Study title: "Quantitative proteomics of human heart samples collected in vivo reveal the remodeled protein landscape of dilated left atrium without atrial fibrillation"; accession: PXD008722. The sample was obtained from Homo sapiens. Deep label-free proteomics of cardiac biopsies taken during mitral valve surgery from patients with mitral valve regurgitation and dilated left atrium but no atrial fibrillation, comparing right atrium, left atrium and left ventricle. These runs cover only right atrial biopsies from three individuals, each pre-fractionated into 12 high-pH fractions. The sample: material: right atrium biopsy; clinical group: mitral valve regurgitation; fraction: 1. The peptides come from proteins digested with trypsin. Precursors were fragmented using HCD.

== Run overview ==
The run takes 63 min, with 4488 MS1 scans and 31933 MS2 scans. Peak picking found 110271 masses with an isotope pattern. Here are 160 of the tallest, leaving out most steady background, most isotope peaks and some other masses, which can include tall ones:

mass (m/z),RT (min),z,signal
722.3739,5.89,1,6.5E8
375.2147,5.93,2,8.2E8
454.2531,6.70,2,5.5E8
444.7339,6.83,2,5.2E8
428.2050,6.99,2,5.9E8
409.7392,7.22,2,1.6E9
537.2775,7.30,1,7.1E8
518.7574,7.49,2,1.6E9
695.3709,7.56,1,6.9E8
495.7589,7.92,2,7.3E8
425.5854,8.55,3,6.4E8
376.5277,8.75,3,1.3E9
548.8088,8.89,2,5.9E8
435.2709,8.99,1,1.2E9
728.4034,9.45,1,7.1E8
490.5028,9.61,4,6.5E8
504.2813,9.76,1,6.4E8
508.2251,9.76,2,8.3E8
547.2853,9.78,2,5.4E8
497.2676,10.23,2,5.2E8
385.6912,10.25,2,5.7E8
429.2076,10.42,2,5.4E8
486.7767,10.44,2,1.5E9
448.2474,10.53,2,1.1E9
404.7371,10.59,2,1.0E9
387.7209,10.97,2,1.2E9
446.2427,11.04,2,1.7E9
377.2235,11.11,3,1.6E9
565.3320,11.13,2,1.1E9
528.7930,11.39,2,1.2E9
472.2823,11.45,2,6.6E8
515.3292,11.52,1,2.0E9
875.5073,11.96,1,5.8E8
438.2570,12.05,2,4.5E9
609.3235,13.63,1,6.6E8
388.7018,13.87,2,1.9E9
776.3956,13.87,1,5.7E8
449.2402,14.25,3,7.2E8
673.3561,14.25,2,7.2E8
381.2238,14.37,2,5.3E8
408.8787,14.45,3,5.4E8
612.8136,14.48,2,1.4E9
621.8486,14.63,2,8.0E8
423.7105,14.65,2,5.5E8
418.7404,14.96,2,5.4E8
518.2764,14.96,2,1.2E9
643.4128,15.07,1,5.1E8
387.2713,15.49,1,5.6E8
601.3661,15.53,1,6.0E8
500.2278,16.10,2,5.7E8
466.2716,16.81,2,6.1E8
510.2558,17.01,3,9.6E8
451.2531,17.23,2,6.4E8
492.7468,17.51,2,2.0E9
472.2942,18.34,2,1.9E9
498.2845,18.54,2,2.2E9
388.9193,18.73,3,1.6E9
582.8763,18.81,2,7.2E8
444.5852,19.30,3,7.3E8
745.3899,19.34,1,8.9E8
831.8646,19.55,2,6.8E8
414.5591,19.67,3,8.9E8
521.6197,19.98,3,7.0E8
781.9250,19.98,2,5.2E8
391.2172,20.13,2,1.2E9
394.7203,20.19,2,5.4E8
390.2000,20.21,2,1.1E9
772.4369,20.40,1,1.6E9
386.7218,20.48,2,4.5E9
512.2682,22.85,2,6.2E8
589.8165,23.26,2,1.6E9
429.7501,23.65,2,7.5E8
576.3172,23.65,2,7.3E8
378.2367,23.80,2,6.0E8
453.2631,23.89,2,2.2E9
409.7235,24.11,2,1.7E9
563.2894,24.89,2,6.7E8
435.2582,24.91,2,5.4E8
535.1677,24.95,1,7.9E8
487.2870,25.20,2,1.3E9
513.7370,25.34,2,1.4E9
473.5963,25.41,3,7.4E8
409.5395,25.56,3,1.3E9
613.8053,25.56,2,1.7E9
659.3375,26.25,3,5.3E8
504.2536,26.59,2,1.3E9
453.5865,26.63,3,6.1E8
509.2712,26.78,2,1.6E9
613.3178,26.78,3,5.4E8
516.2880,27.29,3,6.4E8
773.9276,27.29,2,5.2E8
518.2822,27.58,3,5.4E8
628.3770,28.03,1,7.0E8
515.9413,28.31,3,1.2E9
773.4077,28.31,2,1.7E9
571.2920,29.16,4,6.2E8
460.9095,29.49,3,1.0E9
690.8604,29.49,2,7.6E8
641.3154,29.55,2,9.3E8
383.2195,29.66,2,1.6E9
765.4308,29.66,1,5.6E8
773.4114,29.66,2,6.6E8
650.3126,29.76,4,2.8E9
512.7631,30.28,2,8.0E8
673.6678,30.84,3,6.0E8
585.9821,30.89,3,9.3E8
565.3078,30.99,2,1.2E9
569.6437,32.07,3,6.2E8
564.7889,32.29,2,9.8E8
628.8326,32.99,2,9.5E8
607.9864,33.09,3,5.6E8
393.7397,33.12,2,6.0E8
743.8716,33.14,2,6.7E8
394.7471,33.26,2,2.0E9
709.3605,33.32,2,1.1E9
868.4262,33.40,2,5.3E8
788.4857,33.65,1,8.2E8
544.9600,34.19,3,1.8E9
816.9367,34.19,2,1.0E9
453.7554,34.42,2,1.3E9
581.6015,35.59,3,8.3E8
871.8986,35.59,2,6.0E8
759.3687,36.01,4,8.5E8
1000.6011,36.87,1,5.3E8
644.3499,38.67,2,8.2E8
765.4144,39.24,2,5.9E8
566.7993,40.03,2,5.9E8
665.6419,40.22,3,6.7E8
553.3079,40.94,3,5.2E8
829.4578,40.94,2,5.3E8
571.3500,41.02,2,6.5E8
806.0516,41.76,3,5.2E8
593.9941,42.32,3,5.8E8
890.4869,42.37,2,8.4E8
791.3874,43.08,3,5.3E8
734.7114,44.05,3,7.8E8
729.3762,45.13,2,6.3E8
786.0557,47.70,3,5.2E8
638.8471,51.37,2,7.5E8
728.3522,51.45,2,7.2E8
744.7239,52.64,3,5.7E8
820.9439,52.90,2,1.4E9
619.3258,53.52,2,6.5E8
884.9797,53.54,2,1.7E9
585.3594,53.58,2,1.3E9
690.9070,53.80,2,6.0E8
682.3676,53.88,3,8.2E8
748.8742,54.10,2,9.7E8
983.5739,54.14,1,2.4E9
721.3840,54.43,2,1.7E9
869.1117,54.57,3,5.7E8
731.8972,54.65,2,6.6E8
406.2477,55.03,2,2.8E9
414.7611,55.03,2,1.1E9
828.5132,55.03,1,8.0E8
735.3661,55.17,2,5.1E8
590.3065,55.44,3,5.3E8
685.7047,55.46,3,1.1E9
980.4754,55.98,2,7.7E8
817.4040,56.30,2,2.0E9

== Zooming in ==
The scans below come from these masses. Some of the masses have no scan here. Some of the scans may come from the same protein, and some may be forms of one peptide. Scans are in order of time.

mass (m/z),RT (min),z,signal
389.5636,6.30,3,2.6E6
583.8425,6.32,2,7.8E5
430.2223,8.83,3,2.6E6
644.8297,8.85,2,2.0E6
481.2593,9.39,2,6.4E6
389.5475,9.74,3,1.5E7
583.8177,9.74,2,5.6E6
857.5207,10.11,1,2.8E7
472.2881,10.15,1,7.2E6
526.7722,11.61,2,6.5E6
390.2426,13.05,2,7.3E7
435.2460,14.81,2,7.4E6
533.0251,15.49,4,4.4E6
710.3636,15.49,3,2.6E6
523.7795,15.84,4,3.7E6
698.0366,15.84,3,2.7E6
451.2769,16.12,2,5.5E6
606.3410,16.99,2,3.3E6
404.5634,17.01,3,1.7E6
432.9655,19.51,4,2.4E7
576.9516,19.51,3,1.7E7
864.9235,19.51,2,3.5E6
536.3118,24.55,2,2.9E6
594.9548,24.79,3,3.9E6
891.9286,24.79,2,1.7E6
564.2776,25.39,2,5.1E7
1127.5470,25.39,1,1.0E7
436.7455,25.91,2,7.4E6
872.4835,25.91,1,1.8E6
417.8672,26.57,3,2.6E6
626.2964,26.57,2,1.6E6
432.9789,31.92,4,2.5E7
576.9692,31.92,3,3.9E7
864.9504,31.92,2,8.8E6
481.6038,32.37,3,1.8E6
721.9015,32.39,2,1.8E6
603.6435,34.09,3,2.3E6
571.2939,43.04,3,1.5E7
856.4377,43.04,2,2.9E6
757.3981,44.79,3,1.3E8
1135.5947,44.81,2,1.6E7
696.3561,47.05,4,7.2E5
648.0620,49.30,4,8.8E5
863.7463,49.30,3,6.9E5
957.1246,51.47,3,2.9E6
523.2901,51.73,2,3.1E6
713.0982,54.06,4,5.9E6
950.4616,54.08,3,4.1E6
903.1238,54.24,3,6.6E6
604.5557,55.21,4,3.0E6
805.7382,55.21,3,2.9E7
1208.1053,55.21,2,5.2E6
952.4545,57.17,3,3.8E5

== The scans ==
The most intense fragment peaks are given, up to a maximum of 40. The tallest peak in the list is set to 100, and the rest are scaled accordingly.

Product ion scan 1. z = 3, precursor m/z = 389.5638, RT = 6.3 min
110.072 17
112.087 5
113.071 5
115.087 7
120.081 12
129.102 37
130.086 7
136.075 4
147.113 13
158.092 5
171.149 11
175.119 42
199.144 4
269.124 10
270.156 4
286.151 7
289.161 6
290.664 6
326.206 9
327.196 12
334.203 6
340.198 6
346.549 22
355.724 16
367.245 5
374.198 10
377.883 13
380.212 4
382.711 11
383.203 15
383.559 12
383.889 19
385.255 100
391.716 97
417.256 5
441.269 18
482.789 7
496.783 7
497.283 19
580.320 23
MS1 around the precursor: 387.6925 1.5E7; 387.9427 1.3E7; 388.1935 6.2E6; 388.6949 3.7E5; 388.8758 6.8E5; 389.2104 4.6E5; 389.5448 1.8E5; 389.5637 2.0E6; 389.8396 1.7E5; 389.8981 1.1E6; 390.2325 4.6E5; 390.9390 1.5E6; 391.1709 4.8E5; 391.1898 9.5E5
Proposed sequence: ERPRKDPLR (confidence 0.99)
Ions assigned:
385.255 y3
391.716 b6²⁺
175.119 y1
346.549 y8³⁺
383.889 parent-NH3³⁺
497.283 PRKD internal
441.269 y7²⁺
383.203 b3
383.559 parent-H2O³⁺
382.711 b6-H2O²⁺
269.124 b2-NH3
286.151 b2
496.783 b8²⁺
334.203 b5²⁺
158.092 y1-NH3
112.087 imm. R-NH3
367.245 y3-H2O
270.156 b4²⁺

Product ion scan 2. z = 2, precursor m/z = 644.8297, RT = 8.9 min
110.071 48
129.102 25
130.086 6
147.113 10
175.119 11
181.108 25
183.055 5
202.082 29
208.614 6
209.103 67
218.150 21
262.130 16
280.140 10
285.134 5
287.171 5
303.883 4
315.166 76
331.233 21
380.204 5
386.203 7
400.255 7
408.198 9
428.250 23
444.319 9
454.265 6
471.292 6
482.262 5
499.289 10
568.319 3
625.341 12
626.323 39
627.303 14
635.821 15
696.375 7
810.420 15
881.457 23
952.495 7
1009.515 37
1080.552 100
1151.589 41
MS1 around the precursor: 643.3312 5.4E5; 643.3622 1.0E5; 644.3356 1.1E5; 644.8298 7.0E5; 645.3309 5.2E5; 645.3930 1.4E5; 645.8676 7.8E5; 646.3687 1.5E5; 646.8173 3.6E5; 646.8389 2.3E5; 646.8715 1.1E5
Proposed sequence: HAAGAANAGPAAGPR (confidence 0.99)
Ions assigned:
1080.552 y13
209.103 b2
110.071 imm. H
1151.589 y14
1009.515 y12
181.108 a2
881.457 y10
262.130 b3-H2O
635.821 parent-H2O²⁺
810.420 y9
625.341 y7
175.119 y1
280.140 b3
408.198 b5
952.495 y11
696.375 y8
380.204 a5
568.319 y6

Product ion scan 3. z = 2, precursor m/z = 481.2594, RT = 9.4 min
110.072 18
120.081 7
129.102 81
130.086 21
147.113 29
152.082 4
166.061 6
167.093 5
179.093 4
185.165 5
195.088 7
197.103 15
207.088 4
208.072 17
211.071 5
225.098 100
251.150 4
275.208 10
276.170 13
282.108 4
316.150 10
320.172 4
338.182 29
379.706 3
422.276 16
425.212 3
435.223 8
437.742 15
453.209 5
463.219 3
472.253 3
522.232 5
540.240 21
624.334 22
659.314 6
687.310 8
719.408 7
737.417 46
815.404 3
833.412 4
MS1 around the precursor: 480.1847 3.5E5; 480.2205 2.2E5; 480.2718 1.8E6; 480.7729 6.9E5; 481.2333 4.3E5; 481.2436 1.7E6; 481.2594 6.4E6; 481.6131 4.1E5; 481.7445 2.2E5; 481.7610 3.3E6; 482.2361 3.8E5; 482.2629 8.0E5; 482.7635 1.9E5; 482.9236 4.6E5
Proposed sequence: SHLSDFKK (confidence 0.99)
Ions assigned:
225.098 b2
129.102 y1-H2O
737.417 y6
147.113 y1
338.182 b3
624.334 y5
540.240 b5
130.086 y1-NH3
110.072 imm. H
422.276 y3
197.103 a2
437.742 y7²⁺
276.170 FK internal
275.208 y2
316.150 LSD internal
687.310 b6
719.408 y6-H2O
120.081 imm. F
659.314 a6
522.232 b5-H2O
453.209 HLSD internal
207.088 b2-H2O
251.150 HL internal
320.172 b3-H2O
463.219 LSDF internal
425.212 b4
815.404 b7
472.253 parent-H2O²⁺

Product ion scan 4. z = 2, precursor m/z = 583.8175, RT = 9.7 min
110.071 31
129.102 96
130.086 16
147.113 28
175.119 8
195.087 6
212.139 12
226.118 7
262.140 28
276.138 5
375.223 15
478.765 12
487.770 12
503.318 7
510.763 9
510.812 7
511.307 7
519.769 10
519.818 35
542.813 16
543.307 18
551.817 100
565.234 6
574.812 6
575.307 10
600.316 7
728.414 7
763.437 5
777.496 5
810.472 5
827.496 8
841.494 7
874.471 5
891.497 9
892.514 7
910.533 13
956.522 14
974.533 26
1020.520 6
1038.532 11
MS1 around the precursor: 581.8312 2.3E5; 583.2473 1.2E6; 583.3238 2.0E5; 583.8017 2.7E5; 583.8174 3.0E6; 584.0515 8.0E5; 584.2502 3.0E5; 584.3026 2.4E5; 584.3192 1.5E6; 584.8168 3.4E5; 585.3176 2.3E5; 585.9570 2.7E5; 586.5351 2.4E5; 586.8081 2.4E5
Proposed sequence: KM[Oxidation]QM[Oxidation]LKLDK (confidence 0.99)
Ions assigned:
551.817 parent-CH4SO²⁺
129.102 y1-H2O
147.113 y1
262.140 y2
974.533 y8-CH4SO
130.086 y1-NH3
375.223 y3
956.522 b8-CH4SO
487.770 y8-CH4SO²⁺
212.139 b2-CH4SO
1038.532 y8
575.307 parent-NH3²⁺
519.769 y8²⁺
891.497 y7
510.763 b8²⁺
827.496 y7-CH4SO
841.494 b7-CH4SO
728.414 b6-CH4SO
503.318 y4
600.316 b5-CH4SO
574.812 parent-H2O²⁺
1020.520 b8
874.471 y7-NH3
763.437 y6
276.138 b2

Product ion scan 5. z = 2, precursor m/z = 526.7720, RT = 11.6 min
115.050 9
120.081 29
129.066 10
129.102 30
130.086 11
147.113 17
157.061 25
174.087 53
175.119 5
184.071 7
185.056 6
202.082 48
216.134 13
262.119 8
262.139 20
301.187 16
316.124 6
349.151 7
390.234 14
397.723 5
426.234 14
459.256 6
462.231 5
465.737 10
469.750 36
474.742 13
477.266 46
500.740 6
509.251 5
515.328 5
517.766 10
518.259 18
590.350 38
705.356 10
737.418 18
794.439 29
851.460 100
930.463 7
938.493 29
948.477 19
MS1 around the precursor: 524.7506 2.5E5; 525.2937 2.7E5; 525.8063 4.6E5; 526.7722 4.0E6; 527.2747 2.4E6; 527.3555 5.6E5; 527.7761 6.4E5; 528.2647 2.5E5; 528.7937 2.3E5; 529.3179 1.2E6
Proposed sequence: NSGGFLSKDK (confidence 0.99)
Ions assigned:
851.460 y8
174.087 a2
202.082 b2
477.266 y4
590.350 y5
469.750 y9²⁺
129.102 y1-H2O
794.439 y7
938.493 y9
120.081 imm. F
262.139 y2
518.259 parent-NH3²⁺
737.418 y6
147.113 y1
426.234 y8²⁺
390.234 y3
216.134 SK internal
130.086 y1-NH3
517.766 parent-H2O²⁺
115.050 GG internal
262.119 GGF internal
184.071 b2-H2O
349.151 SGGF internal
316.124 b4
185.056 b2-NH3
459.256 y4-H2O
397.723 y7²⁺

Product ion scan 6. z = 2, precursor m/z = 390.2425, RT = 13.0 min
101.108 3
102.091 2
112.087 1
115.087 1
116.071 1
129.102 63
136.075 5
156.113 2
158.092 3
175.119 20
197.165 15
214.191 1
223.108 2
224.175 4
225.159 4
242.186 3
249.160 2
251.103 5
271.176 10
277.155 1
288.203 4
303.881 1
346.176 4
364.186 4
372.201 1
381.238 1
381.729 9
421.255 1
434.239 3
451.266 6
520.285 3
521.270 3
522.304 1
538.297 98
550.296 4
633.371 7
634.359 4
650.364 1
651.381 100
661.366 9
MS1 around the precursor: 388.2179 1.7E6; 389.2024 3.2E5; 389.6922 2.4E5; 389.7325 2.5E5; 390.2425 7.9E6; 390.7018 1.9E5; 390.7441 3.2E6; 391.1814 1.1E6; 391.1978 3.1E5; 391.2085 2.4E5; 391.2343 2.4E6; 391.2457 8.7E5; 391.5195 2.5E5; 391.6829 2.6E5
Proposed sequence: unidentified

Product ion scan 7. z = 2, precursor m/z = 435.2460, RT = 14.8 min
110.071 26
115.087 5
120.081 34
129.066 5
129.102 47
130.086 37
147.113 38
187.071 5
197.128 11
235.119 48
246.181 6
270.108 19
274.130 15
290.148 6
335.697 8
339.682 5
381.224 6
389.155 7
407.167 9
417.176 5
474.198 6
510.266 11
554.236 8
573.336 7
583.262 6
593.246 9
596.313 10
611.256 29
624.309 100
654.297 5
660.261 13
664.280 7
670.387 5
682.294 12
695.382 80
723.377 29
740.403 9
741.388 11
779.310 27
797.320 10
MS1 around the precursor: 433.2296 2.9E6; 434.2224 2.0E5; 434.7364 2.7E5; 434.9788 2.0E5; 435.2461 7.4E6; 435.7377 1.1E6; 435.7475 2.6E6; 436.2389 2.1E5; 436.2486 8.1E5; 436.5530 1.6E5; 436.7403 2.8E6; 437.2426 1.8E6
Proposed sequence: [Gln->pyro-Glu]-QLRENVK (confidence 0.98)
Ions assigned:
624.309 b5
695.382 a6
129.102 y1-H2O
147.113 y1
130.086 y1-NH3
723.377 b6
197.128 a2
510.266 b4
596.313 a5
381.224 b3
246.181 y2

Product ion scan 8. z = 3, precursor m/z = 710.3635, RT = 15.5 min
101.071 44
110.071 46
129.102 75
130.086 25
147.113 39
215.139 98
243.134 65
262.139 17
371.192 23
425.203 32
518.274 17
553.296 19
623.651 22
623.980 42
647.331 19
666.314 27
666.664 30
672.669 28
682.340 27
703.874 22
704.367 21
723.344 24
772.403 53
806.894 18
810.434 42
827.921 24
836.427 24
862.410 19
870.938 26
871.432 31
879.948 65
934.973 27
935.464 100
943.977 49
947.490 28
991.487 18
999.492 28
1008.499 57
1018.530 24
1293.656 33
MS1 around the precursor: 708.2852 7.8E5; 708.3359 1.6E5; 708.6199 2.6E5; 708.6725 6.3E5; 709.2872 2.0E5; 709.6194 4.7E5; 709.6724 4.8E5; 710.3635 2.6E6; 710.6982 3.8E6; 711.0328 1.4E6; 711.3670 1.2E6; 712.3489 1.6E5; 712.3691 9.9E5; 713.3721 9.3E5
Proposed sequence: IEQSQHLFQAHKEKYDK (confidence 0.99)
Ions assigned:
935.464 y15-NH3²⁺
215.139 a2
129.102 y1-H2O
243.134 b2
879.948 y14²⁺
1008.499 y16²⁺
772.403 y12²⁺
943.977 y15²⁺
110.071 imm. H
101.071 imm. Q
810.434 y6
147.113 y1
1293.656 y10
425.203 y3
871.432 y14-NH3²⁺
947.490 y7
999.492 y16-H2O²⁺
672.669 y16³⁺
934.973 y15-H2O²⁺
682.340 y5
870.938 y14-H2O²⁺
130.086 y1-NH3
723.344 b6
1018.530 y8
827.921 y13-NH3²⁺
836.427 b7
371.192 b3
703.874 y11²⁺
647.331 y10²⁺
553.296 y4
262.139 y2

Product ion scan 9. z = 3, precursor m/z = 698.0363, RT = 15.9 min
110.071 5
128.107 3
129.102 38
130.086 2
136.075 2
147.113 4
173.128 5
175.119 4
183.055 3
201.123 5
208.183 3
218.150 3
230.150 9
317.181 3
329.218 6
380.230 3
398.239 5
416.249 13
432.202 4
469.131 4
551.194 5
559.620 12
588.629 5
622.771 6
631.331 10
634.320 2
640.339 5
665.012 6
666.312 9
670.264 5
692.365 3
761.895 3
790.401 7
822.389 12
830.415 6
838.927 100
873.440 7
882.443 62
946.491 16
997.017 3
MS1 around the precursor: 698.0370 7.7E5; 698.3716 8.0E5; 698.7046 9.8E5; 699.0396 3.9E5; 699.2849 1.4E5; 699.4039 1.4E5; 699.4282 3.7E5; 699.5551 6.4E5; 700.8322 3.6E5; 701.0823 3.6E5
Proposed sequence: VTKSPGETSKPRPFAGGGYR (confidence 0.90)
Ions assigned:
838.927 y16²⁺
882.443 y17²⁺
946.491 y18²⁺
416.249 b4
631.331 y18³⁺
230.150 TK internal
790.401 y15²⁺
873.440 y17-H2O²⁺
665.012 y19³⁺
329.218 b3
830.415 y16-NH3²⁺
588.629 y17³⁺
201.123 b2
398.239 b4-H2O
173.128 a2
175.119 y1
692.365 parent-NH3³⁺
997.017 y19²⁺
317.181 TKS internal
761.895 y14²⁺
136.075 imm. Y

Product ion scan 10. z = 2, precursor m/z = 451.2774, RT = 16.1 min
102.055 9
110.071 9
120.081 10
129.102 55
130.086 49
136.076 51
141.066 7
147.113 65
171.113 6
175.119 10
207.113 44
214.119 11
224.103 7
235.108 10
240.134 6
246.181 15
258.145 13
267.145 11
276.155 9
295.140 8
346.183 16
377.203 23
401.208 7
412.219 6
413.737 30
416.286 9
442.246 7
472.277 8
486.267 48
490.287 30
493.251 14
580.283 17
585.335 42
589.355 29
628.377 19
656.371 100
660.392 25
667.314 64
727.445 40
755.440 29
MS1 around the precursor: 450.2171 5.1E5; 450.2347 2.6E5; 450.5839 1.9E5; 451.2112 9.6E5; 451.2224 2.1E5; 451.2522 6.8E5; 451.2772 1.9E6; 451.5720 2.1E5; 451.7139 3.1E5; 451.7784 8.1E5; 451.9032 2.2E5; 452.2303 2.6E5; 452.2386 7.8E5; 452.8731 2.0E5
Proposed sequence: RTLDVAVK (confidence 0.95)
Ions assigned:
656.371 b6
147.113 y1
129.102 y1-H2O
130.086 y1-NH3
486.267 b4
585.335 b5
727.445 a7
755.440 b7
628.377 a6
246.181 y2
416.286 y4
171.113 VA internal

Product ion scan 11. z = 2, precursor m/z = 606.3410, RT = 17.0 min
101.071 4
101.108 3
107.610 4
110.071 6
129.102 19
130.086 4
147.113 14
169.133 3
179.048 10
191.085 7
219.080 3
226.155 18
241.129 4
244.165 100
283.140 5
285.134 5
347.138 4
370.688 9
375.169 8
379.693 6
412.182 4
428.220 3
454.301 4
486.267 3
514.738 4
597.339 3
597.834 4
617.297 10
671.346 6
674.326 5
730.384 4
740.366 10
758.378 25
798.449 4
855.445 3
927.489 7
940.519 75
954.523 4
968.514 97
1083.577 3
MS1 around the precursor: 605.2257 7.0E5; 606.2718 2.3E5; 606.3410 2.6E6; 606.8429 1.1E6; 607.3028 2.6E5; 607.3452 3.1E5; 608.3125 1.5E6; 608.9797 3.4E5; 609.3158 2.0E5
Proposed sequence: TRVEANSPLPK (confidence 0.99)
Ions assigned:
244.165 y2
968.514 b9
940.519 a9
758.378 b7
129.102 y1-H2O
226.155 y2-H2O
147.113 y1
740.366 b7-H2O
370.688 b7-H2O²⁺
671.346 b6
379.693 b7²⁺
730.384 a7
241.129 b2-NH3
454.301 y4
954.523 y9
130.086 y1-NH3
486.267 b4
101.108 imm. K
428.220 b8²⁺
597.339 parent-H2O²⁺

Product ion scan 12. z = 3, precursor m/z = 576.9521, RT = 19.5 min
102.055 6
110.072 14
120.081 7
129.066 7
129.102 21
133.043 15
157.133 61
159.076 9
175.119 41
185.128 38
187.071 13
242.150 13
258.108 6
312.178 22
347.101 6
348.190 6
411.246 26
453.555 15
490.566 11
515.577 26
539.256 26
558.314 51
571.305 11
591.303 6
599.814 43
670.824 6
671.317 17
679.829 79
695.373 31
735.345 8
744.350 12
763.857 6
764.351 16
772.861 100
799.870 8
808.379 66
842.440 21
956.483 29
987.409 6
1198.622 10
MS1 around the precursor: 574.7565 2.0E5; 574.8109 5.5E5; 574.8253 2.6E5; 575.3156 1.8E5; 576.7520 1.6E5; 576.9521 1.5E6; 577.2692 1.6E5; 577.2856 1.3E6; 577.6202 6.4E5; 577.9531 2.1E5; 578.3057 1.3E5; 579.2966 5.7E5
Proposed sequence: LAGEC[Carbamidomethyl]GGKNFHFVHR (confidence 0.99)
Ions assigned:
772.861 y13²⁺
679.829 y11²⁺
808.379 y14²⁺
157.133 a2
558.314 y4
599.814 y10²⁺
175.119 y1
185.128 b2
695.373 y5
956.483 y7
515.577 y13³⁺
539.256 y14³⁺
411.246 y3
312.178 y2
842.440 y6
671.317 y11-NH3²⁺
764.351 y13-NH3²⁺
133.043 imm. C(cam)
110.072 imm. H
242.150 b3
187.071 GE internal
744.350 y12²⁺
571.305 y9²⁺
1198.622 y10
159.076 GE-CO internal
735.345 y12-H2O²⁺
799.870 y14-NH3²⁺
129.066 AG internal
120.081 imm. F
763.857 y13-H2O²⁺
258.108 AGE internal
102.055 imm. E
347.101 GEC[Carbamidomethyl] internal
591.303 y10-NH3²⁺
348.190 y5²⁺

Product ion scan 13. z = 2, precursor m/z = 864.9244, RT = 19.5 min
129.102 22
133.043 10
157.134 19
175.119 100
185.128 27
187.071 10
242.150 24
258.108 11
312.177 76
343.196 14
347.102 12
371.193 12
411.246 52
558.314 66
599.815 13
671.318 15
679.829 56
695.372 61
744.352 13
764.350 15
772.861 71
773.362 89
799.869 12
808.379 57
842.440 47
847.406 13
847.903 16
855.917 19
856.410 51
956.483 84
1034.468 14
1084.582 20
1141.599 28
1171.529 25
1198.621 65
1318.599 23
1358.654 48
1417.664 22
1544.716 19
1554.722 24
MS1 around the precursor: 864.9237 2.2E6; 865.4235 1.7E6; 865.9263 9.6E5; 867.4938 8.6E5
The same neutral mass as scan 12, at another charge and at about the same time. Recurring here: scan 12's y6, y7, y10, y10²⁺, y11²⁺, y12²⁺, y13²⁺ and y14²⁺.
Proposed sequence: LAGEC[Carbamidomethyl]GGKNFHFVHR (confidence 0.99)
Ions assigned:
175.119 y1
773.362 b8
956.483 y7
312.177 y2
772.861 y13²⁺
558.314 y4
1198.621 y10
695.372 y5
808.379 y14²⁺
679.829 y11²⁺
411.246 y3
856.410 parent-NH3²⁺
1358.654 y11
842.440 y6
1141.599 y9
185.128 b2
1171.529 b11
1554.722 b14
242.150 b3
1318.599 b12
1417.664 b13
1084.582 y8
1544.716 y13
157.134 a2
855.917 parent-H2O²⁺
671.318 y11-NH3²⁺
764.350 y13-NH3²⁺
1034.468 b10
343.196 a4
744.352 y12²⁺
599.815 y10²⁺
799.869 y14-NH3²⁺
347.102 GEC[Carbamidomethyl] internal
371.193 b4
258.108 AGE internal
187.071 GE internal
133.043 imm. C(cam)

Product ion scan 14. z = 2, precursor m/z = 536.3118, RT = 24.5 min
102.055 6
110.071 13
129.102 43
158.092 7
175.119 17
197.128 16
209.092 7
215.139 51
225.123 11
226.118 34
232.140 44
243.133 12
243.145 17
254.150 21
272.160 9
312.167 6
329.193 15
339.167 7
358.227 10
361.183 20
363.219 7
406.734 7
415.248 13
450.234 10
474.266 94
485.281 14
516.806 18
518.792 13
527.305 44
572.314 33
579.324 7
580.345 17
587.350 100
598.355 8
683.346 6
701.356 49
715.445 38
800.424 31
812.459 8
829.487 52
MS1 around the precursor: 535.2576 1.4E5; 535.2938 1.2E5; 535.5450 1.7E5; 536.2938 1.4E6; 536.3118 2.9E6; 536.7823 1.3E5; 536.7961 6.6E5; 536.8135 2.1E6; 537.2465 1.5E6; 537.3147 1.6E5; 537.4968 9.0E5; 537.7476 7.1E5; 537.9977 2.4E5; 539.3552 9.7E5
Proposed sequence: ELNKILEGR (confidence 0.99)
Ions assigned:
587.350 y5
474.266 y4
829.487 y7
215.139 a2
232.140 y2
527.305 parent-H2O²⁺
715.445 y6
361.183 y3
175.119 y1
580.345 b5-H2O
243.145 NK internal
415.248 y7²⁺
243.133 b2
225.123 b2-H2O
358.227 y6²⁺
812.459 y7-NH3
598.355 b5
406.734 y7-NH3²⁺
339.167 b3-H2O
158.092 y1-NH3
102.055 a1

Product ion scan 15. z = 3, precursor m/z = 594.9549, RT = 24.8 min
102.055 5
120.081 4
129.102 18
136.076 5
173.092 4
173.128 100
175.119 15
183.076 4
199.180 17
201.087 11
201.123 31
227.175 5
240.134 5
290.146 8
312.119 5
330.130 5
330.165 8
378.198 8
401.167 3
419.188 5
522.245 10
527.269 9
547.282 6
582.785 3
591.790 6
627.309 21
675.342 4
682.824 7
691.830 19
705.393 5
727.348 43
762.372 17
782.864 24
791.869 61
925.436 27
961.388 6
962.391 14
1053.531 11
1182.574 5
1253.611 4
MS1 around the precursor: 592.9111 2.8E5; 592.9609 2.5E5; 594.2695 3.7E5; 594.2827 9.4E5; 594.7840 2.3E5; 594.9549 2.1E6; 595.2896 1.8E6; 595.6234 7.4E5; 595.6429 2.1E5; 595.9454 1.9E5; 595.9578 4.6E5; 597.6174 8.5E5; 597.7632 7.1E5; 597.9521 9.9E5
Proposed sequence: SLEAQ[Deamidated]AEKYSQKEDR (confidence 0.99)
Ions assigned:
173.128 a2
791.869 y13²⁺
727.348 y12²⁺
201.123 b2
925.436 y7
782.864 y13-H2O²⁺
627.309 y10²⁺
691.830 y11²⁺
762.372 y6
175.119 y1
1053.531 y8
201.087 EA internal
527.269 y8²⁺
330.165 b3
290.146 y2
682.824 y11-H2O²⁺
547.282 y4
591.790 y9²⁺
102.055 imm. E
1182.574 y9
136.076 imm. Y
419.188 y3
312.119 EAQ[Deamidated]-H2O internal
330.130 EAQ[Deamidated] internal
183.076 EA-H2O internal
173.092 EA-CO internal
675.342 y5
1253.611 y10
401.167 EAQ[Deamidated]A internal
582.785 y9-H2O²⁺

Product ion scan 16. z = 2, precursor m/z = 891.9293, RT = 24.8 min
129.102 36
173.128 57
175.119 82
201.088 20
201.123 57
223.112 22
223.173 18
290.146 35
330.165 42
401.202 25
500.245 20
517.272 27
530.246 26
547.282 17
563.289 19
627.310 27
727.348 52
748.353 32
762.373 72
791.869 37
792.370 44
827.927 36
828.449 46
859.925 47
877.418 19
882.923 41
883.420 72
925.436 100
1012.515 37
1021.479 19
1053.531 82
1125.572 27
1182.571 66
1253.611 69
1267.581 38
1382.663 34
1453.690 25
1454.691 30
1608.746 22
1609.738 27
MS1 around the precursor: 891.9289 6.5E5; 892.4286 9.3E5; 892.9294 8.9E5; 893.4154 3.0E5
Same neutral mass as scan 15, in a different charge state and at about the same time. Recurring here: that scan's y6, y7, y8, y9, y10, y10²⁺, y12²⁺ and y13²⁺.
Proposed sequence: SLEAQ[Deamidated]AEKYSQKEDR (confidence 0.99)
Ions assigned:
925.436 y7
175.119 y1
1053.531 y8
762.373 y6
883.420 parent-NH3²⁺
1253.611 y10
1182.571 y9
173.128 a2
201.123 b2
727.348 y12²⁺
792.370 y13²⁺ iso1
330.165 b3
882.923 parent-H2O²⁺
791.869 y13²⁺
290.146 y2
1382.663 y11
1454.691 y12 iso1
627.310 y10²⁺
1609.738 b14 iso1
530.246 b5
1453.690 y12
401.202 b4
1608.746 b14
201.088 EA internal
1021.479 b9
547.282 y4

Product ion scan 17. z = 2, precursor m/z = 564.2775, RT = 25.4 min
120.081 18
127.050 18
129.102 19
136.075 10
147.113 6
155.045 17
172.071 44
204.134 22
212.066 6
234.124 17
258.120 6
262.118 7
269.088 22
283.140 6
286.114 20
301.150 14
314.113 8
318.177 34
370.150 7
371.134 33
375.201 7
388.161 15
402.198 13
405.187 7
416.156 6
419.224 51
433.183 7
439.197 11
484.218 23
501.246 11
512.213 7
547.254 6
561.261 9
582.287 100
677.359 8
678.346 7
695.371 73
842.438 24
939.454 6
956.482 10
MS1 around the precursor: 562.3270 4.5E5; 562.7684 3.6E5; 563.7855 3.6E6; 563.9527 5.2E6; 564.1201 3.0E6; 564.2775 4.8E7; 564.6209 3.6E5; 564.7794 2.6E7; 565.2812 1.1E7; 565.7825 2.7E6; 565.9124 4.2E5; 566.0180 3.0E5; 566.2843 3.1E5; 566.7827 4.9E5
Proposed sequence: GNNFLYTNGK (confidence 0.99)
Ions assigned:
582.287 y5
695.371 y6
419.224 y4
172.071 b2
318.177 y3
842.438 y7
204.134 y2
269.088 b3-NH3
286.114 b3
129.102 y1-H2O
120.081 imm. F
234.124 NF-CO internal
155.045 b2-NH3
301.150 y3-NH3
402.198 y4-NH3
956.482 y8
136.075 imm. Y
677.359 y6-H2O
678.346 y6-NH3
433.183 b4
405.187 a4
262.118 NF internal
375.201 NFL internal
258.120 a3
147.113 y1
416.156 b4-NH3
939.454 y8-NH3

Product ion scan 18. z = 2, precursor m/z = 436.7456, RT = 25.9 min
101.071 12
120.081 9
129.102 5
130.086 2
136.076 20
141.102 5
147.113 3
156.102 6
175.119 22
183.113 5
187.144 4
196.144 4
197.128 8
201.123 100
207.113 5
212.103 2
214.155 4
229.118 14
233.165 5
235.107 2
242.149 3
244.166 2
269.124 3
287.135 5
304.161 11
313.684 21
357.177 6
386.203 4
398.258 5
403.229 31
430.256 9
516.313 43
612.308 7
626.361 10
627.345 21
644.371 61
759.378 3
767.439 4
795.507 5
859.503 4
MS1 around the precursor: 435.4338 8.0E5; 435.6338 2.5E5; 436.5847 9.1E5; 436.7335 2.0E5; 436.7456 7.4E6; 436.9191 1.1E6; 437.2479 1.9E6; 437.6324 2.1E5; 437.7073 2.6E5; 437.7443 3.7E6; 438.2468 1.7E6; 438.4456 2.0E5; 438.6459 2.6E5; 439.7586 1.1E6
Proposed sequence: DIQIVER (confidence 0.98)
Ions assigned:
201.123 a2
644.371 y5
516.313 y4
403.229 y3
175.119 y1
627.345 y5-NH3
313.684 y5-H2O²⁺
229.118 b2
101.071 imm. Q
304.161 y2
626.361 y5-H2O
357.177 b3
287.135 y2-NH3
214.155 IQ-CO internal
386.203 y3-NH3
242.149 IQ internal

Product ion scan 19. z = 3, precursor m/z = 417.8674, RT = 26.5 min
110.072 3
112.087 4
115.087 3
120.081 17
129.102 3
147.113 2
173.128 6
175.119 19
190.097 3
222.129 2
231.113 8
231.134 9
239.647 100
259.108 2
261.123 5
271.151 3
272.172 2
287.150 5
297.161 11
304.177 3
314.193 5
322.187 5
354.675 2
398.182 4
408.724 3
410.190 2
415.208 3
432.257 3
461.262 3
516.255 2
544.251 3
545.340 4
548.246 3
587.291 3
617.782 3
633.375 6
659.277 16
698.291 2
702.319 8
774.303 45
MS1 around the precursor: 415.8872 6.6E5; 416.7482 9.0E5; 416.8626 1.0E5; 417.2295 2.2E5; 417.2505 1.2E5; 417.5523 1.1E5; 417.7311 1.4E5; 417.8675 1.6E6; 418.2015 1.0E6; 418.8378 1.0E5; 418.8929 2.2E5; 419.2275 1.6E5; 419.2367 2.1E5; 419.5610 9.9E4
Proposed sequence: [Gln->pyro-Glu]-QFREDDFRR (confidence 0.99)
Ions assigned:
239.647 y3²⁺
774.303 b6
175.119 y1
120.081 imm. F
659.277 b5
297.161 y4²⁺
231.134 y3-NH3²⁺
231.113 a2
314.193 y2-NH3
398.182 b3-NH3
112.087 imm. R-NH3
548.246 FRED internal
415.208 b3
461.262 y3-NH3
544.251 b4
304.177 FR internal
410.190 y6-H2O²⁺
354.675 y5²⁺
516.255 a4
259.108 b2

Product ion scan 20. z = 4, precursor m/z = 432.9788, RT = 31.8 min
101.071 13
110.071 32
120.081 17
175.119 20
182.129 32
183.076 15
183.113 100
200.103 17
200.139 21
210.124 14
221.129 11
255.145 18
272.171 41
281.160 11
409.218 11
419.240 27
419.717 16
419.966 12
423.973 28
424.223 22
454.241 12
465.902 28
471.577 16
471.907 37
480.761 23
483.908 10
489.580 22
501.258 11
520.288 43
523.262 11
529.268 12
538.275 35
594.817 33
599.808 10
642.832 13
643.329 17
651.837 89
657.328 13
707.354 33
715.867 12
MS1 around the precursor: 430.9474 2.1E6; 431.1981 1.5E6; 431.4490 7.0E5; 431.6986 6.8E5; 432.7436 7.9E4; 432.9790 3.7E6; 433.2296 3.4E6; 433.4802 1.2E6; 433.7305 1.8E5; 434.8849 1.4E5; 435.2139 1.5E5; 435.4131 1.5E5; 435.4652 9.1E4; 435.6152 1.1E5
Proposed sequence: QVAQNLDRFHTFPR (confidence 0.99)
Ions assigned:
651.837 y10²⁺
520.288 y4
272.171 y2
538.275 y8²⁺
594.817 y9²⁺
707.354 y11-NH3²⁺
110.071 imm. H
419.240 y3
480.761 y7²⁺
200.139 a2
175.119 y1
255.145 y2-NH3
200.103 AQ internal
643.329 y10-NH3²⁺
120.081 imm. F
210.124 y3²⁺
642.832 y10-H2O²⁺
101.071 a1
715.867 y11²⁺
454.241 b8-H2O²⁺
529.268 y8-H2O²⁺
523.262 b5-H2O
501.258 y12³⁺
281.160 b3-H2O
409.218 b4-H2O

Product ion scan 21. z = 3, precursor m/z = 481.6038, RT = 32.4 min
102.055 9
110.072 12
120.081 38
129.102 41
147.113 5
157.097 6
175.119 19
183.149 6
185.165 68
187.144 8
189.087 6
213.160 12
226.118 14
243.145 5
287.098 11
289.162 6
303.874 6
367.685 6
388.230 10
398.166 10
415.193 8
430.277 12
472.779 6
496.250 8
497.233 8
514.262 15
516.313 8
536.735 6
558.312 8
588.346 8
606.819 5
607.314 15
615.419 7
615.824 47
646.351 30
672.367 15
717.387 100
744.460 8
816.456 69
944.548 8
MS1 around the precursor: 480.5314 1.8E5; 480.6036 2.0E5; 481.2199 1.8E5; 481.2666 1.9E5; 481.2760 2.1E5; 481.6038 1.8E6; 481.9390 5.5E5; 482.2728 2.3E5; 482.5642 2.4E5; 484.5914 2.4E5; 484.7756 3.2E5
Proposed sequence: VLN[Deamidated]GNKVASEALAR (confidence 0.98)
Ions assigned:
717.387 y7
816.456 y8
185.165 a2
615.824 y12²⁺
646.351 y6
175.119 y1
607.314 y12-NH3²⁺
672.367 y13²⁺
213.160 b2
430.277 y4
287.098 N[Deamidated]GN internal
102.055 imm. E
558.312 y11²⁺
944.548 y9
415.193 N[Deamidated]GNK internal
472.779 y9²⁺
243.145 NK internal
606.819 y12-H2O²⁺

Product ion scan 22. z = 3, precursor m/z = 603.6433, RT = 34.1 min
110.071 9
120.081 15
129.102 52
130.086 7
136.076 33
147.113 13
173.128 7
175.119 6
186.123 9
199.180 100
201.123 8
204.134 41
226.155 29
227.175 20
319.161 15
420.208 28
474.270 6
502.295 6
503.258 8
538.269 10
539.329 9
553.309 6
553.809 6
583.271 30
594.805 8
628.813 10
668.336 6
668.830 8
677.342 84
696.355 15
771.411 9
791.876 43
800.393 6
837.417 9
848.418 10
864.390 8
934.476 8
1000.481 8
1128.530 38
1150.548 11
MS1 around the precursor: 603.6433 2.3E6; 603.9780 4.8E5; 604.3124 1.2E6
Proposed sequence: IIGGDPKGNNFLYTN[Deamidated]GK (confidence 0.99)
Ions assigned:
199.180 a2
677.342 y12²⁺
129.102 y1-H2O
791.876 y15²⁺
204.134 y2
1128.530 y10
136.076 imm. Y
583.271 y5
226.155 PK internal
420.208 y4
227.175 b2
319.161 y3
696.355 y6
120.081 imm. F
147.113 y1
538.269 NFLY internal
848.418 y16²⁺
628.813 y11²⁺
186.123 y2-H2O
668.830 y12-NH3²⁺
130.086 y1-NH3
668.336 y12-H2O²⁺

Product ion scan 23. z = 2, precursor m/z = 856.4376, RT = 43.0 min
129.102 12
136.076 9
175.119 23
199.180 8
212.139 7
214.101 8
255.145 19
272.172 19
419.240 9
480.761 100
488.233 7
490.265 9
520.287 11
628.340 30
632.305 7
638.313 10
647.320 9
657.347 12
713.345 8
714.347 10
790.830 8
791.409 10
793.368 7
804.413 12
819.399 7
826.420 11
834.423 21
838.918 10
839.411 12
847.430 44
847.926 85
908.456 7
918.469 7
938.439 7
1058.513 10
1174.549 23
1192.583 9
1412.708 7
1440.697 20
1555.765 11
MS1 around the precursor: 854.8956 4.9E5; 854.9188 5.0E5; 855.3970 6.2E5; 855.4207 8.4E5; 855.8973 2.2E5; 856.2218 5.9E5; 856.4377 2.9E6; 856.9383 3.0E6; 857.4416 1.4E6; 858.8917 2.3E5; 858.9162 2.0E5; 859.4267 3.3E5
Relative to scan 20, this peptide measures about 17.03 Da lighter. The peaks in common include scan 20's y1, y2, y3, y4 and y7²⁺.
Proposed sequence: [Gln->pyro-Glu]-QVAQNLDRFHTFPR (confidence 0.99)
Ions assigned:
480.761 y7²⁺
847.926 parent-NH3²⁺
847.430 parent-H2O²⁺
175.119 y1
1440.697 b12
272.172 y2
255.145 y2-NH3
657.347 y5
804.413 y6
520.287 y4
1058.513 y8-NH3
638.313 b11-H2O²⁺
419.240 y3
1192.583 b10
647.320 b11²⁺
1412.708 y11-H2O
908.456 b8

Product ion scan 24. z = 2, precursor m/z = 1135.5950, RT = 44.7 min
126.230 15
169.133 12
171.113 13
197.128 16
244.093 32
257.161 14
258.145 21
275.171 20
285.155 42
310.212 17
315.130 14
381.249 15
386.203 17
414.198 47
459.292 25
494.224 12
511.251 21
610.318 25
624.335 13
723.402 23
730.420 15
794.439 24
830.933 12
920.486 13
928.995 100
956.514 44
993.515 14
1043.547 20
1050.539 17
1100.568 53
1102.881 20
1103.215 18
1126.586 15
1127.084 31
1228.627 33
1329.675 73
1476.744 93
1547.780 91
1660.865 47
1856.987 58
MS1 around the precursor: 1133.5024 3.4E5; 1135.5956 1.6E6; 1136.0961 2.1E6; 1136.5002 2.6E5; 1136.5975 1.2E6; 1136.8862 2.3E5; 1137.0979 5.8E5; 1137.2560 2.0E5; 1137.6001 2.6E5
Proposed sequence: VANEPVLAFTQGSPERDALQK (confidence 0.99)
Ions assigned:
928.995 y17²⁺
1476.744 y13
1547.780 y14
1329.675 y12
1856.987 y17
1100.568 y10
1660.865 y15
414.198 b4
956.514 y8
285.155 b3
1228.627 y11
244.093 NE internal
1127.084 parent-NH3²⁺
610.318 b6
459.292 y4
794.439 b8
723.402 b7
258.145 y2-NH3
511.251 b5
1043.547 y9
275.171 y2
310.212 PVL internal
1050.539 y19²⁺
386.203 a4
197.128 PV internal
730.420 y6
381.249 PVLA internal
1126.586 parent-H2O²⁺
315.130 ANE internal
257.161 a3
993.515 y18²⁺
920.486 y17-NH3²⁺
171.113 b2
830.933 y15²⁺
169.133 PV-CO internal
494.224 b5-NH3

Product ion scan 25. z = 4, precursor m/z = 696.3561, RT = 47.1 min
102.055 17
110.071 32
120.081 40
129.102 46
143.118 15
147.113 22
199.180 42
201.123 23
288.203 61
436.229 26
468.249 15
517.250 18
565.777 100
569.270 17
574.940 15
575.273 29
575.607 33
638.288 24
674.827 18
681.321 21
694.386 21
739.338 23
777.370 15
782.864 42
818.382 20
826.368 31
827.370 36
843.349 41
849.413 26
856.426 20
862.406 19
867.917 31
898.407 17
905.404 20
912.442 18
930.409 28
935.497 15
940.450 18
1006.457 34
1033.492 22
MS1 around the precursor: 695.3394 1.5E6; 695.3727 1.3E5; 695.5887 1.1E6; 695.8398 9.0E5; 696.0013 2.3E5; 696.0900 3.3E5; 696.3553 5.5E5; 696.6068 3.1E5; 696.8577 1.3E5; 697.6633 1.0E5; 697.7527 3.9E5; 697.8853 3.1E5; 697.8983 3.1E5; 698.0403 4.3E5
Proposed sequence: DLKHSLPSGLGLSETQITSHGFDNTK (confidence 0.90)
Ions assigned:
129.102 y1-H2O
782.864 y14²⁺
120.081 imm. F
1006.457 y9
110.071 imm. H
867.917 y16²⁺
201.123 a2
147.113 y1
694.386 b6
681.321 y6
905.404 y8
818.382 y7
674.827 y12²⁺
102.055 imm. E
935.497 b9
468.249 b9²⁺

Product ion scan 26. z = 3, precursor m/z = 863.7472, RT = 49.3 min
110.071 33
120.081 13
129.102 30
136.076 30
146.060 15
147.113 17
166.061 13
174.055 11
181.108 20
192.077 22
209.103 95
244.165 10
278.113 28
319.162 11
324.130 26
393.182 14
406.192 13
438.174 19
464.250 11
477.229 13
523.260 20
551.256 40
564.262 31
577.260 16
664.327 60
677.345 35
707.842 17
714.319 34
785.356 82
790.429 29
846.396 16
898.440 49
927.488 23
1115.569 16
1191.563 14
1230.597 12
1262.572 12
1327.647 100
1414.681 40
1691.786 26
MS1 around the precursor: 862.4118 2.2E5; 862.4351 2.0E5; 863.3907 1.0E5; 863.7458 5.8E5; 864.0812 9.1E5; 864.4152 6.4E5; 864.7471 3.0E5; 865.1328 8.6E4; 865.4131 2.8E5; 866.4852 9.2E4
Proposed sequence: AHDGGIYAISW[Trp->Kynurenin]SPDSTHLLSASGDK (confidence 0.90)
Ions assigned:
1327.647 y13
209.103 b2
785.356 b8
664.327 y13²⁺
898.440 b9
551.256 b6
1414.681 y14
677.345 y7
714.319 b7
110.071 imm. H
564.262 y6
136.076 imm. Y
129.102 y1-H2O
790.429 y8
278.113 SW[Trp->Kynurenin] internal
324.130 b3
1691.786 y16
927.488 y9
523.260 a6
181.108 a2
438.174 b5
707.842 y14²⁺
147.113 y1
1115.569 y11
846.396 y16²⁺
393.182 b8²⁺
477.229 y5
406.192 y4
1230.597 y12
1262.572 b12
464.250 y9²⁺
319.162 y3

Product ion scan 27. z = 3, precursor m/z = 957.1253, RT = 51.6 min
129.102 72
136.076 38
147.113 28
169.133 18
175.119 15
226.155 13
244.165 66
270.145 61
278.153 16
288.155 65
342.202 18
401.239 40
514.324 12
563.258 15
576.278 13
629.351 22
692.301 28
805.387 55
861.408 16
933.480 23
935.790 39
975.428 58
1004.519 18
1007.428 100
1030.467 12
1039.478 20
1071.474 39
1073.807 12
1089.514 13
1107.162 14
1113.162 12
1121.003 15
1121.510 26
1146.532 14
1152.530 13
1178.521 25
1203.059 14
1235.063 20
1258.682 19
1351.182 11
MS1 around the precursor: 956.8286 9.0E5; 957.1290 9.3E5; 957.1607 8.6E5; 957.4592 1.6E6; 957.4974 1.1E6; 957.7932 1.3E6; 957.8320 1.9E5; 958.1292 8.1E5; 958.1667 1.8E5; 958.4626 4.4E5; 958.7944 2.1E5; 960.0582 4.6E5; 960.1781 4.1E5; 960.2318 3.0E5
Proposed sequence: SSILLDVKPW[Trp->Kynurenin]DDETDM[Oxidation]AKLEEC[Carbamidomethyl]VR (confidence 0.80)
Ions assigned:
1007.428 y16²⁺
288.155 b3
270.145 b3-H2O
975.428 y16-CH4SO²⁺
805.387 y6
401.239 b4
1071.474 y17²⁺
935.790 parent-CH4SO³⁺
692.301 y5
1121.510 y18²⁺ iso1
1178.521 y19²⁺
933.480 y7
629.351 b6
1039.478 y17-CH4SO²⁺
1235.063 y20²⁺
342.202 LLD internal
1004.519 y8
861.408 y21³⁺
1121.003 y18²⁺
175.119 y1
563.258 y4
1203.059 y20-CH4SO²⁺
226.155 KP internal
576.278 y9²⁺
514.324 b5

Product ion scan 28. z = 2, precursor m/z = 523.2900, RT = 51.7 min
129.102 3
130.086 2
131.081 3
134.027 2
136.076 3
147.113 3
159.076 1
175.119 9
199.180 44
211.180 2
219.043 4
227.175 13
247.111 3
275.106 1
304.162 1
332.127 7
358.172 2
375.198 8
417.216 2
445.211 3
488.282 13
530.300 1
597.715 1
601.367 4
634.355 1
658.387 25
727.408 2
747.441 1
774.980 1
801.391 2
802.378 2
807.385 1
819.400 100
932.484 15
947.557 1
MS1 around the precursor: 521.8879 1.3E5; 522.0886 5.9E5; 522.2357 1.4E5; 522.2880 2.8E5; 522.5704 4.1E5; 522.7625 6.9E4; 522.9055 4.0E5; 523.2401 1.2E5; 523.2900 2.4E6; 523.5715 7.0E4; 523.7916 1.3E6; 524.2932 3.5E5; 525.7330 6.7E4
Proposed sequence: none found

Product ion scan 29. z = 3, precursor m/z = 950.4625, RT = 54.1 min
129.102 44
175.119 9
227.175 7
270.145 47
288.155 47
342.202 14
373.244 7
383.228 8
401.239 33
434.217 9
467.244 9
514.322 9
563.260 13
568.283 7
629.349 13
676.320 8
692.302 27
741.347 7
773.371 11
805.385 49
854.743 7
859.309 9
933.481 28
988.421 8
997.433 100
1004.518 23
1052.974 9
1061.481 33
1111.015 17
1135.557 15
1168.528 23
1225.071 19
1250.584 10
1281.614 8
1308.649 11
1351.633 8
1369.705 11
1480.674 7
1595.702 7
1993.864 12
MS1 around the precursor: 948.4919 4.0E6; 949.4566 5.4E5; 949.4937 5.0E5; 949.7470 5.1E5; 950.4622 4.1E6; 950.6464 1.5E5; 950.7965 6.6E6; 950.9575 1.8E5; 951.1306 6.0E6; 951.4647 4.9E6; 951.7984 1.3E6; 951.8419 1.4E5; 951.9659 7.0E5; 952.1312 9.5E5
Proposed sequence: SSILLDVKPWDDETDMAKLEEC[Carbamidomethyl]VR (confidence 0.99)
Ions assigned:
997.433 y16²⁺
805.385 y6
270.145 b3-H2O
288.155 b3
1061.481 y17²⁺
401.239 b4
933.481 y7
692.302 y5
1004.518 y8
1168.528 y19²⁺
1225.071 y20²⁺
1111.015 y18²⁺
1135.557 y9
342.202 LLD internal
563.260 y4
629.349 b6
1993.864 y16
1369.705 b12
1250.584 y10
175.119 y1
434.217 y3
467.244 y7²⁺
1052.974 y17-NH3²⁺
514.322 b5
1281.614 y21²⁺
1351.633 y11
988.421 y16-H2O²⁺
383.228 b4-H2O
676.320 y11²⁺
568.283 y9²⁺
1595.702 y13
373.244 a4
227.175 IL internal
1480.674 y12
854.743 y21³⁺

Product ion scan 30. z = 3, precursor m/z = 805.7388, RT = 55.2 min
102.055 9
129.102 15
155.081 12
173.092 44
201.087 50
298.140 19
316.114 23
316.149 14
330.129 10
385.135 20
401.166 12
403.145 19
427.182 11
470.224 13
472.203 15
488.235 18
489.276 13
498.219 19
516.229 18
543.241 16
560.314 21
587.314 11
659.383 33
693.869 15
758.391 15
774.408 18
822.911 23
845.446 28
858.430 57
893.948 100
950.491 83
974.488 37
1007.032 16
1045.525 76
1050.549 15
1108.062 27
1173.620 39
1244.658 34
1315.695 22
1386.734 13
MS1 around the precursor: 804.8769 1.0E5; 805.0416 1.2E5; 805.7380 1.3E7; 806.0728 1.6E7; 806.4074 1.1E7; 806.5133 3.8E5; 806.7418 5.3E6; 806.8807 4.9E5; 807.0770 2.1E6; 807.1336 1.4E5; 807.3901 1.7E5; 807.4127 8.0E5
Proposed sequence: AEDSLLAAEEAAAKAEADVASLNR (confidence 0.99)
Ions assigned:
893.948 y18²⁺
950.491 y19²⁺
1045.525 y10
858.430 y17²⁺
201.087 b2
173.092 a2
1173.620 y11
974.488 y9
1244.658 y12
659.383 y6
845.446 y8
1108.062 y22²⁺
316.114 b3
822.911 y16²⁺
1315.695 y13
560.314 y5
385.135 b4-H2O
298.140 DSL-H2O internal
403.145 b4
498.219 b5-H2O
516.229 b5
774.408 y7
488.235 a5
1007.032 y20²⁺
758.391 y15²⁺
1050.549 y21²⁺
693.869 y14²⁺
316.149 DSL internal
489.276 y4
1386.734 y14
401.166 AAEE internal
587.314 y11²⁺
330.129 AEE internal
102.055 imm. E

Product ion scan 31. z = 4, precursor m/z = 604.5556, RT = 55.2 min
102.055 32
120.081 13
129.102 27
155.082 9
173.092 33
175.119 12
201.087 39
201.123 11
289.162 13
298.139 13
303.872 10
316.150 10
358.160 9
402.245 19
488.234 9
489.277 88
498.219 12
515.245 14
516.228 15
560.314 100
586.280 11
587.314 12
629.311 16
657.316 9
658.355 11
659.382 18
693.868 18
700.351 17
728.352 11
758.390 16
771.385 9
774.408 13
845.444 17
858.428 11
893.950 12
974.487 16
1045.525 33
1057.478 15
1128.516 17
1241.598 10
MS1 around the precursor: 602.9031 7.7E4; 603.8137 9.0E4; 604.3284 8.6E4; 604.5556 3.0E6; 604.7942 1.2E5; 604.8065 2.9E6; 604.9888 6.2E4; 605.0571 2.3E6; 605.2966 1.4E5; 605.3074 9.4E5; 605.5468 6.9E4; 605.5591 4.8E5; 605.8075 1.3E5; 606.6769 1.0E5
The same neutral mass as scan 30, at another charge and at about the same time. Recurring here: that scan's y8, y9, y10, y11²⁺, y14²⁺, y15²⁺, y17²⁺ and y18²⁺.
Proposed sequence: AEDSLLAAEEAAAKAEADVASLNR (confidence 0.99)
Ions assigned:
560.314 y5
489.277 y4
201.087 b2
1045.525 y10
173.092 a2
102.055 imm. E
402.245 y3
693.868 y14²⁺
659.382 y6
845.444 y8
700.351 b7
974.487 y9
758.390 y15²⁺
629.311 b6
516.228 b5
774.408 y7
289.162 y2
298.139 DSL-H2O internal
498.219 b5-H2O
175.119 y1
587.314 y11²⁺
893.950 y18²⁺
858.428 y17²⁺
201.123 SL internal
658.355 y13²⁺
316.150 DSL internal
771.385 b8
488.234 a5

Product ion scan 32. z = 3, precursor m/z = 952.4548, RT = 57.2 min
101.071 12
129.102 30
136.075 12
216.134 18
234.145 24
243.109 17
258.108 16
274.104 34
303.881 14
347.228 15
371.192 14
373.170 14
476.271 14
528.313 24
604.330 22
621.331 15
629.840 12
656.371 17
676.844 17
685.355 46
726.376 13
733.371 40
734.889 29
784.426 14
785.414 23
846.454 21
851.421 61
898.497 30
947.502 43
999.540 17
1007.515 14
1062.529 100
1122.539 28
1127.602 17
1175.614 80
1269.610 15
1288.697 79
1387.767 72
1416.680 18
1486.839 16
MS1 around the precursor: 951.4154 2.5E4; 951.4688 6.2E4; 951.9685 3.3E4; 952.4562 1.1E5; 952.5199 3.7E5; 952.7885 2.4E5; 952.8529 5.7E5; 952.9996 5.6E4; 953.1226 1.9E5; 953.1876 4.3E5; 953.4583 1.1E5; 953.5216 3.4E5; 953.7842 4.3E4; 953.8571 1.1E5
Proposed sequence: SADVLALADEAGYYFFN[Deamidated]GNYKVDSPK (confidence 0.60)
Ions assigned:
274.104 b3
129.102 y1-H2O
1122.539 y10
1416.680 y12
1269.610 y11
373.170 b4
1007.515 y9
136.075 imm. Y

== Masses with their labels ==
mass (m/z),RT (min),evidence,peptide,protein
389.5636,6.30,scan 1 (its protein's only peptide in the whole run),ERPRKDPLR,ELAC2 (rests on one peptide)
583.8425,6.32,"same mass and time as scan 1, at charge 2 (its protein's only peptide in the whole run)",ERPRKDPLR,ELAC2 (rests on one peptide)
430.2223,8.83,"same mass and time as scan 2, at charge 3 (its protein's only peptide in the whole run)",HAAGAANAGPAAGPR,FAM89B (rests on one peptide)
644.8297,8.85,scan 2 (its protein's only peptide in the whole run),HAAGAANAGPAAGPR,FAM89B (rests on one peptide)
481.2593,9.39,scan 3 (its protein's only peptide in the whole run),SHLSDFKK,RBSN (rests on one peptide)
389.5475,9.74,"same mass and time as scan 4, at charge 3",KM[Oxidation]QM[Oxidation]LKLDK,TPM1 (or a close relative)
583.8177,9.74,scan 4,KM[Oxidation]QM[Oxidation]LKLDK,TPM1 (or a close relative)
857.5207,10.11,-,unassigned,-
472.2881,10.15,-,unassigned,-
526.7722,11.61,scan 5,NSGGFLSKDK,ESYT2
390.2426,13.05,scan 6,unassigned,-
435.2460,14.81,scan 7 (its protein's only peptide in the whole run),[Gln->pyro-Glu]-QLRENVK,SRP54 (rests on one peptide)
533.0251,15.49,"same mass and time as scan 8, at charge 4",IEQSQHLFQAHKEKYDK,ARFIP1
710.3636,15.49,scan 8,IEQSQHLFQAHKEKYDK,ARFIP1
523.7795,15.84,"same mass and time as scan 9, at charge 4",VTKSPGETSKPRPFAGGGYR,NSFL1C
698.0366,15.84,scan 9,VTKSPGETSKPRPFAGGGYR,NSFL1C
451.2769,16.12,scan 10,RTLDVAVK,ESYT2
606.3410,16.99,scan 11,TRVEANSPLPK,SYNC
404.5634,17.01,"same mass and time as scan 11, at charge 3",TRVEANSPLPK,SYNC
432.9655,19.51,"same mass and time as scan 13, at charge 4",LAGEC[Carbamidomethyl]GGKNFHFVHR,ALDH4A1
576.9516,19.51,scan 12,LAGEC[Carbamidomethyl]GGKNFHFVHR,ALDH4A1
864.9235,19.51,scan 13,LAGEC[Carbamidomethyl]GGKNFHFVHR,ALDH4A1
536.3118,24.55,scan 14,ELNKILEGR,DLAT
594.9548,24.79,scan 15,SLEAQ[Deamidated]AEKYSQKEDR,TPM1
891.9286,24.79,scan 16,SLEAQ[Deamidated]AEKYSQKEDR,TPM1
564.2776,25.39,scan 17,GNNFLYTNGK,WDR1
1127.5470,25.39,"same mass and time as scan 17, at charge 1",GNNFLYTNGK,WDR1
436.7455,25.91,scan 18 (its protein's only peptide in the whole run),DIQIVER,ADAMTSL2 (rests on one peptide)
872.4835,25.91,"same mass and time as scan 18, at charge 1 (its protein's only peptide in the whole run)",DIQIVER,ADAMTSL2 (rests on one peptide)
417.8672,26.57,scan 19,[Gln->pyro-Glu]-QFREDDFRR,SHMT2
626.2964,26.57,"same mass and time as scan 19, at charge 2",[Gln->pyro-Glu]-QFREDDFRR,SHMT2
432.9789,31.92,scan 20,QVAQNLDRFHTFPR,ALDH4A1
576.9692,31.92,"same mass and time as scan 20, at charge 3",QVAQNLDRFHTFPR,ALDH4A1
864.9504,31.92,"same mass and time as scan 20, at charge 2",QVAQNLDRFHTFPR,ALDH4A1
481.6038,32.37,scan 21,VLN[Deamidated]GNKVASEALAR,INPP1
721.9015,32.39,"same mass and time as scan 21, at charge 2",VLN[Deamidated]GNKVASEALAR,INPP1
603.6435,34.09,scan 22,IIGGDPKGNNFLYTN[Deamidated]GK,WDR1
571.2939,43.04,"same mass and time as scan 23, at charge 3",[Gln->pyro-Glu]-QVAQNLDRFHTFPR,ALDH4A1
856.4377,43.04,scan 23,[Gln->pyro-Glu]-QVAQNLDRFHTFPR,ALDH4A1
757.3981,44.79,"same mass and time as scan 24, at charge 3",VANEPVLAFTQGSPERDALQK,ALDH4A1
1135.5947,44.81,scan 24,VANEPVLAFTQGSPERDALQK,ALDH4A1
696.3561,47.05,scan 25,DLKHSLPSGLGLSETQITSHGFDNTK,ARFIP1
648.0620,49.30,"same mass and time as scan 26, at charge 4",AHDGGIYAISW[Trp->Kynurenin]SPDSTHLLSASGDK,WDR1
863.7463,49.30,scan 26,AHDGGIYAISW[Trp->Kynurenin]SPDSTHLLSASGDK,WDR1
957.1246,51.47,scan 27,SSILLDVKPW[Trp->Kynurenin]DDETDM[Oxidation]AKLEEC[Carbamidomethyl]VR (uncertain),"EEF1B2, if the peptide is right"
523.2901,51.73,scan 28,unassigned,-
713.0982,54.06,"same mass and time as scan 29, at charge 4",SSILLDVKPWDDETDMAKLEEC[Carbamidomethyl]VR,EEF1B2
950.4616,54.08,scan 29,SSILLDVKPWDDETDMAKLEEC[Carbamidomethyl]VR,EEF1B2
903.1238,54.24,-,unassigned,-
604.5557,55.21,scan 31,AEDSLLAAEEAAAKAEADVASLNR,a variant or close relative of TPM1
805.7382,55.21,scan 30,AEDSLLAAEEAAAKAEADVASLNR,a variant or close relative of TPM1
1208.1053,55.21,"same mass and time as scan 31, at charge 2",AEDSLLAAEEAAAKAEADVASLNR,a variant or close relative of TPM1
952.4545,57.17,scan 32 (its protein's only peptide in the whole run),SADVLALADEAGYYFFN[Deamidated]GNYKVDSPK (uncertain),"ADAMTSL2, if the peptide is right (rests on one peptide)"

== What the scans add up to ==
- Scans 4, 15, 16, 30 and 31: 3 peptides of Tropomyosin alpha-1 chain (TPM1, P09493) or of its close relatives.
- Scans 5 and 10: 2 peptides of Extended synaptotagmin-2 (ESYT2, A0FGR8). These scans cover residues 868-885 of its 921 residues.
- Scans 8 and 25: 2 peptides of Arfaptin-1 (ARFIP1, P53367). These scans cover residues 32-57 and 290-306 of its 373 residues.
- Scans 12, 13, 20, 23 and 24: 3 peptides of Delta-1-pyrroline-5-carboxylate dehydrogenase, mitochondrial (ALDH4A1, P30038). These scans cover residues 32-52 and 297-325 of its 563 residues.
- Scans 17, 22 and 26: 3 peptides of WD repeat-containing protein 1 (WDR1, O75083). These scans cover residues 22-38 and 232-256 of its 606 residues.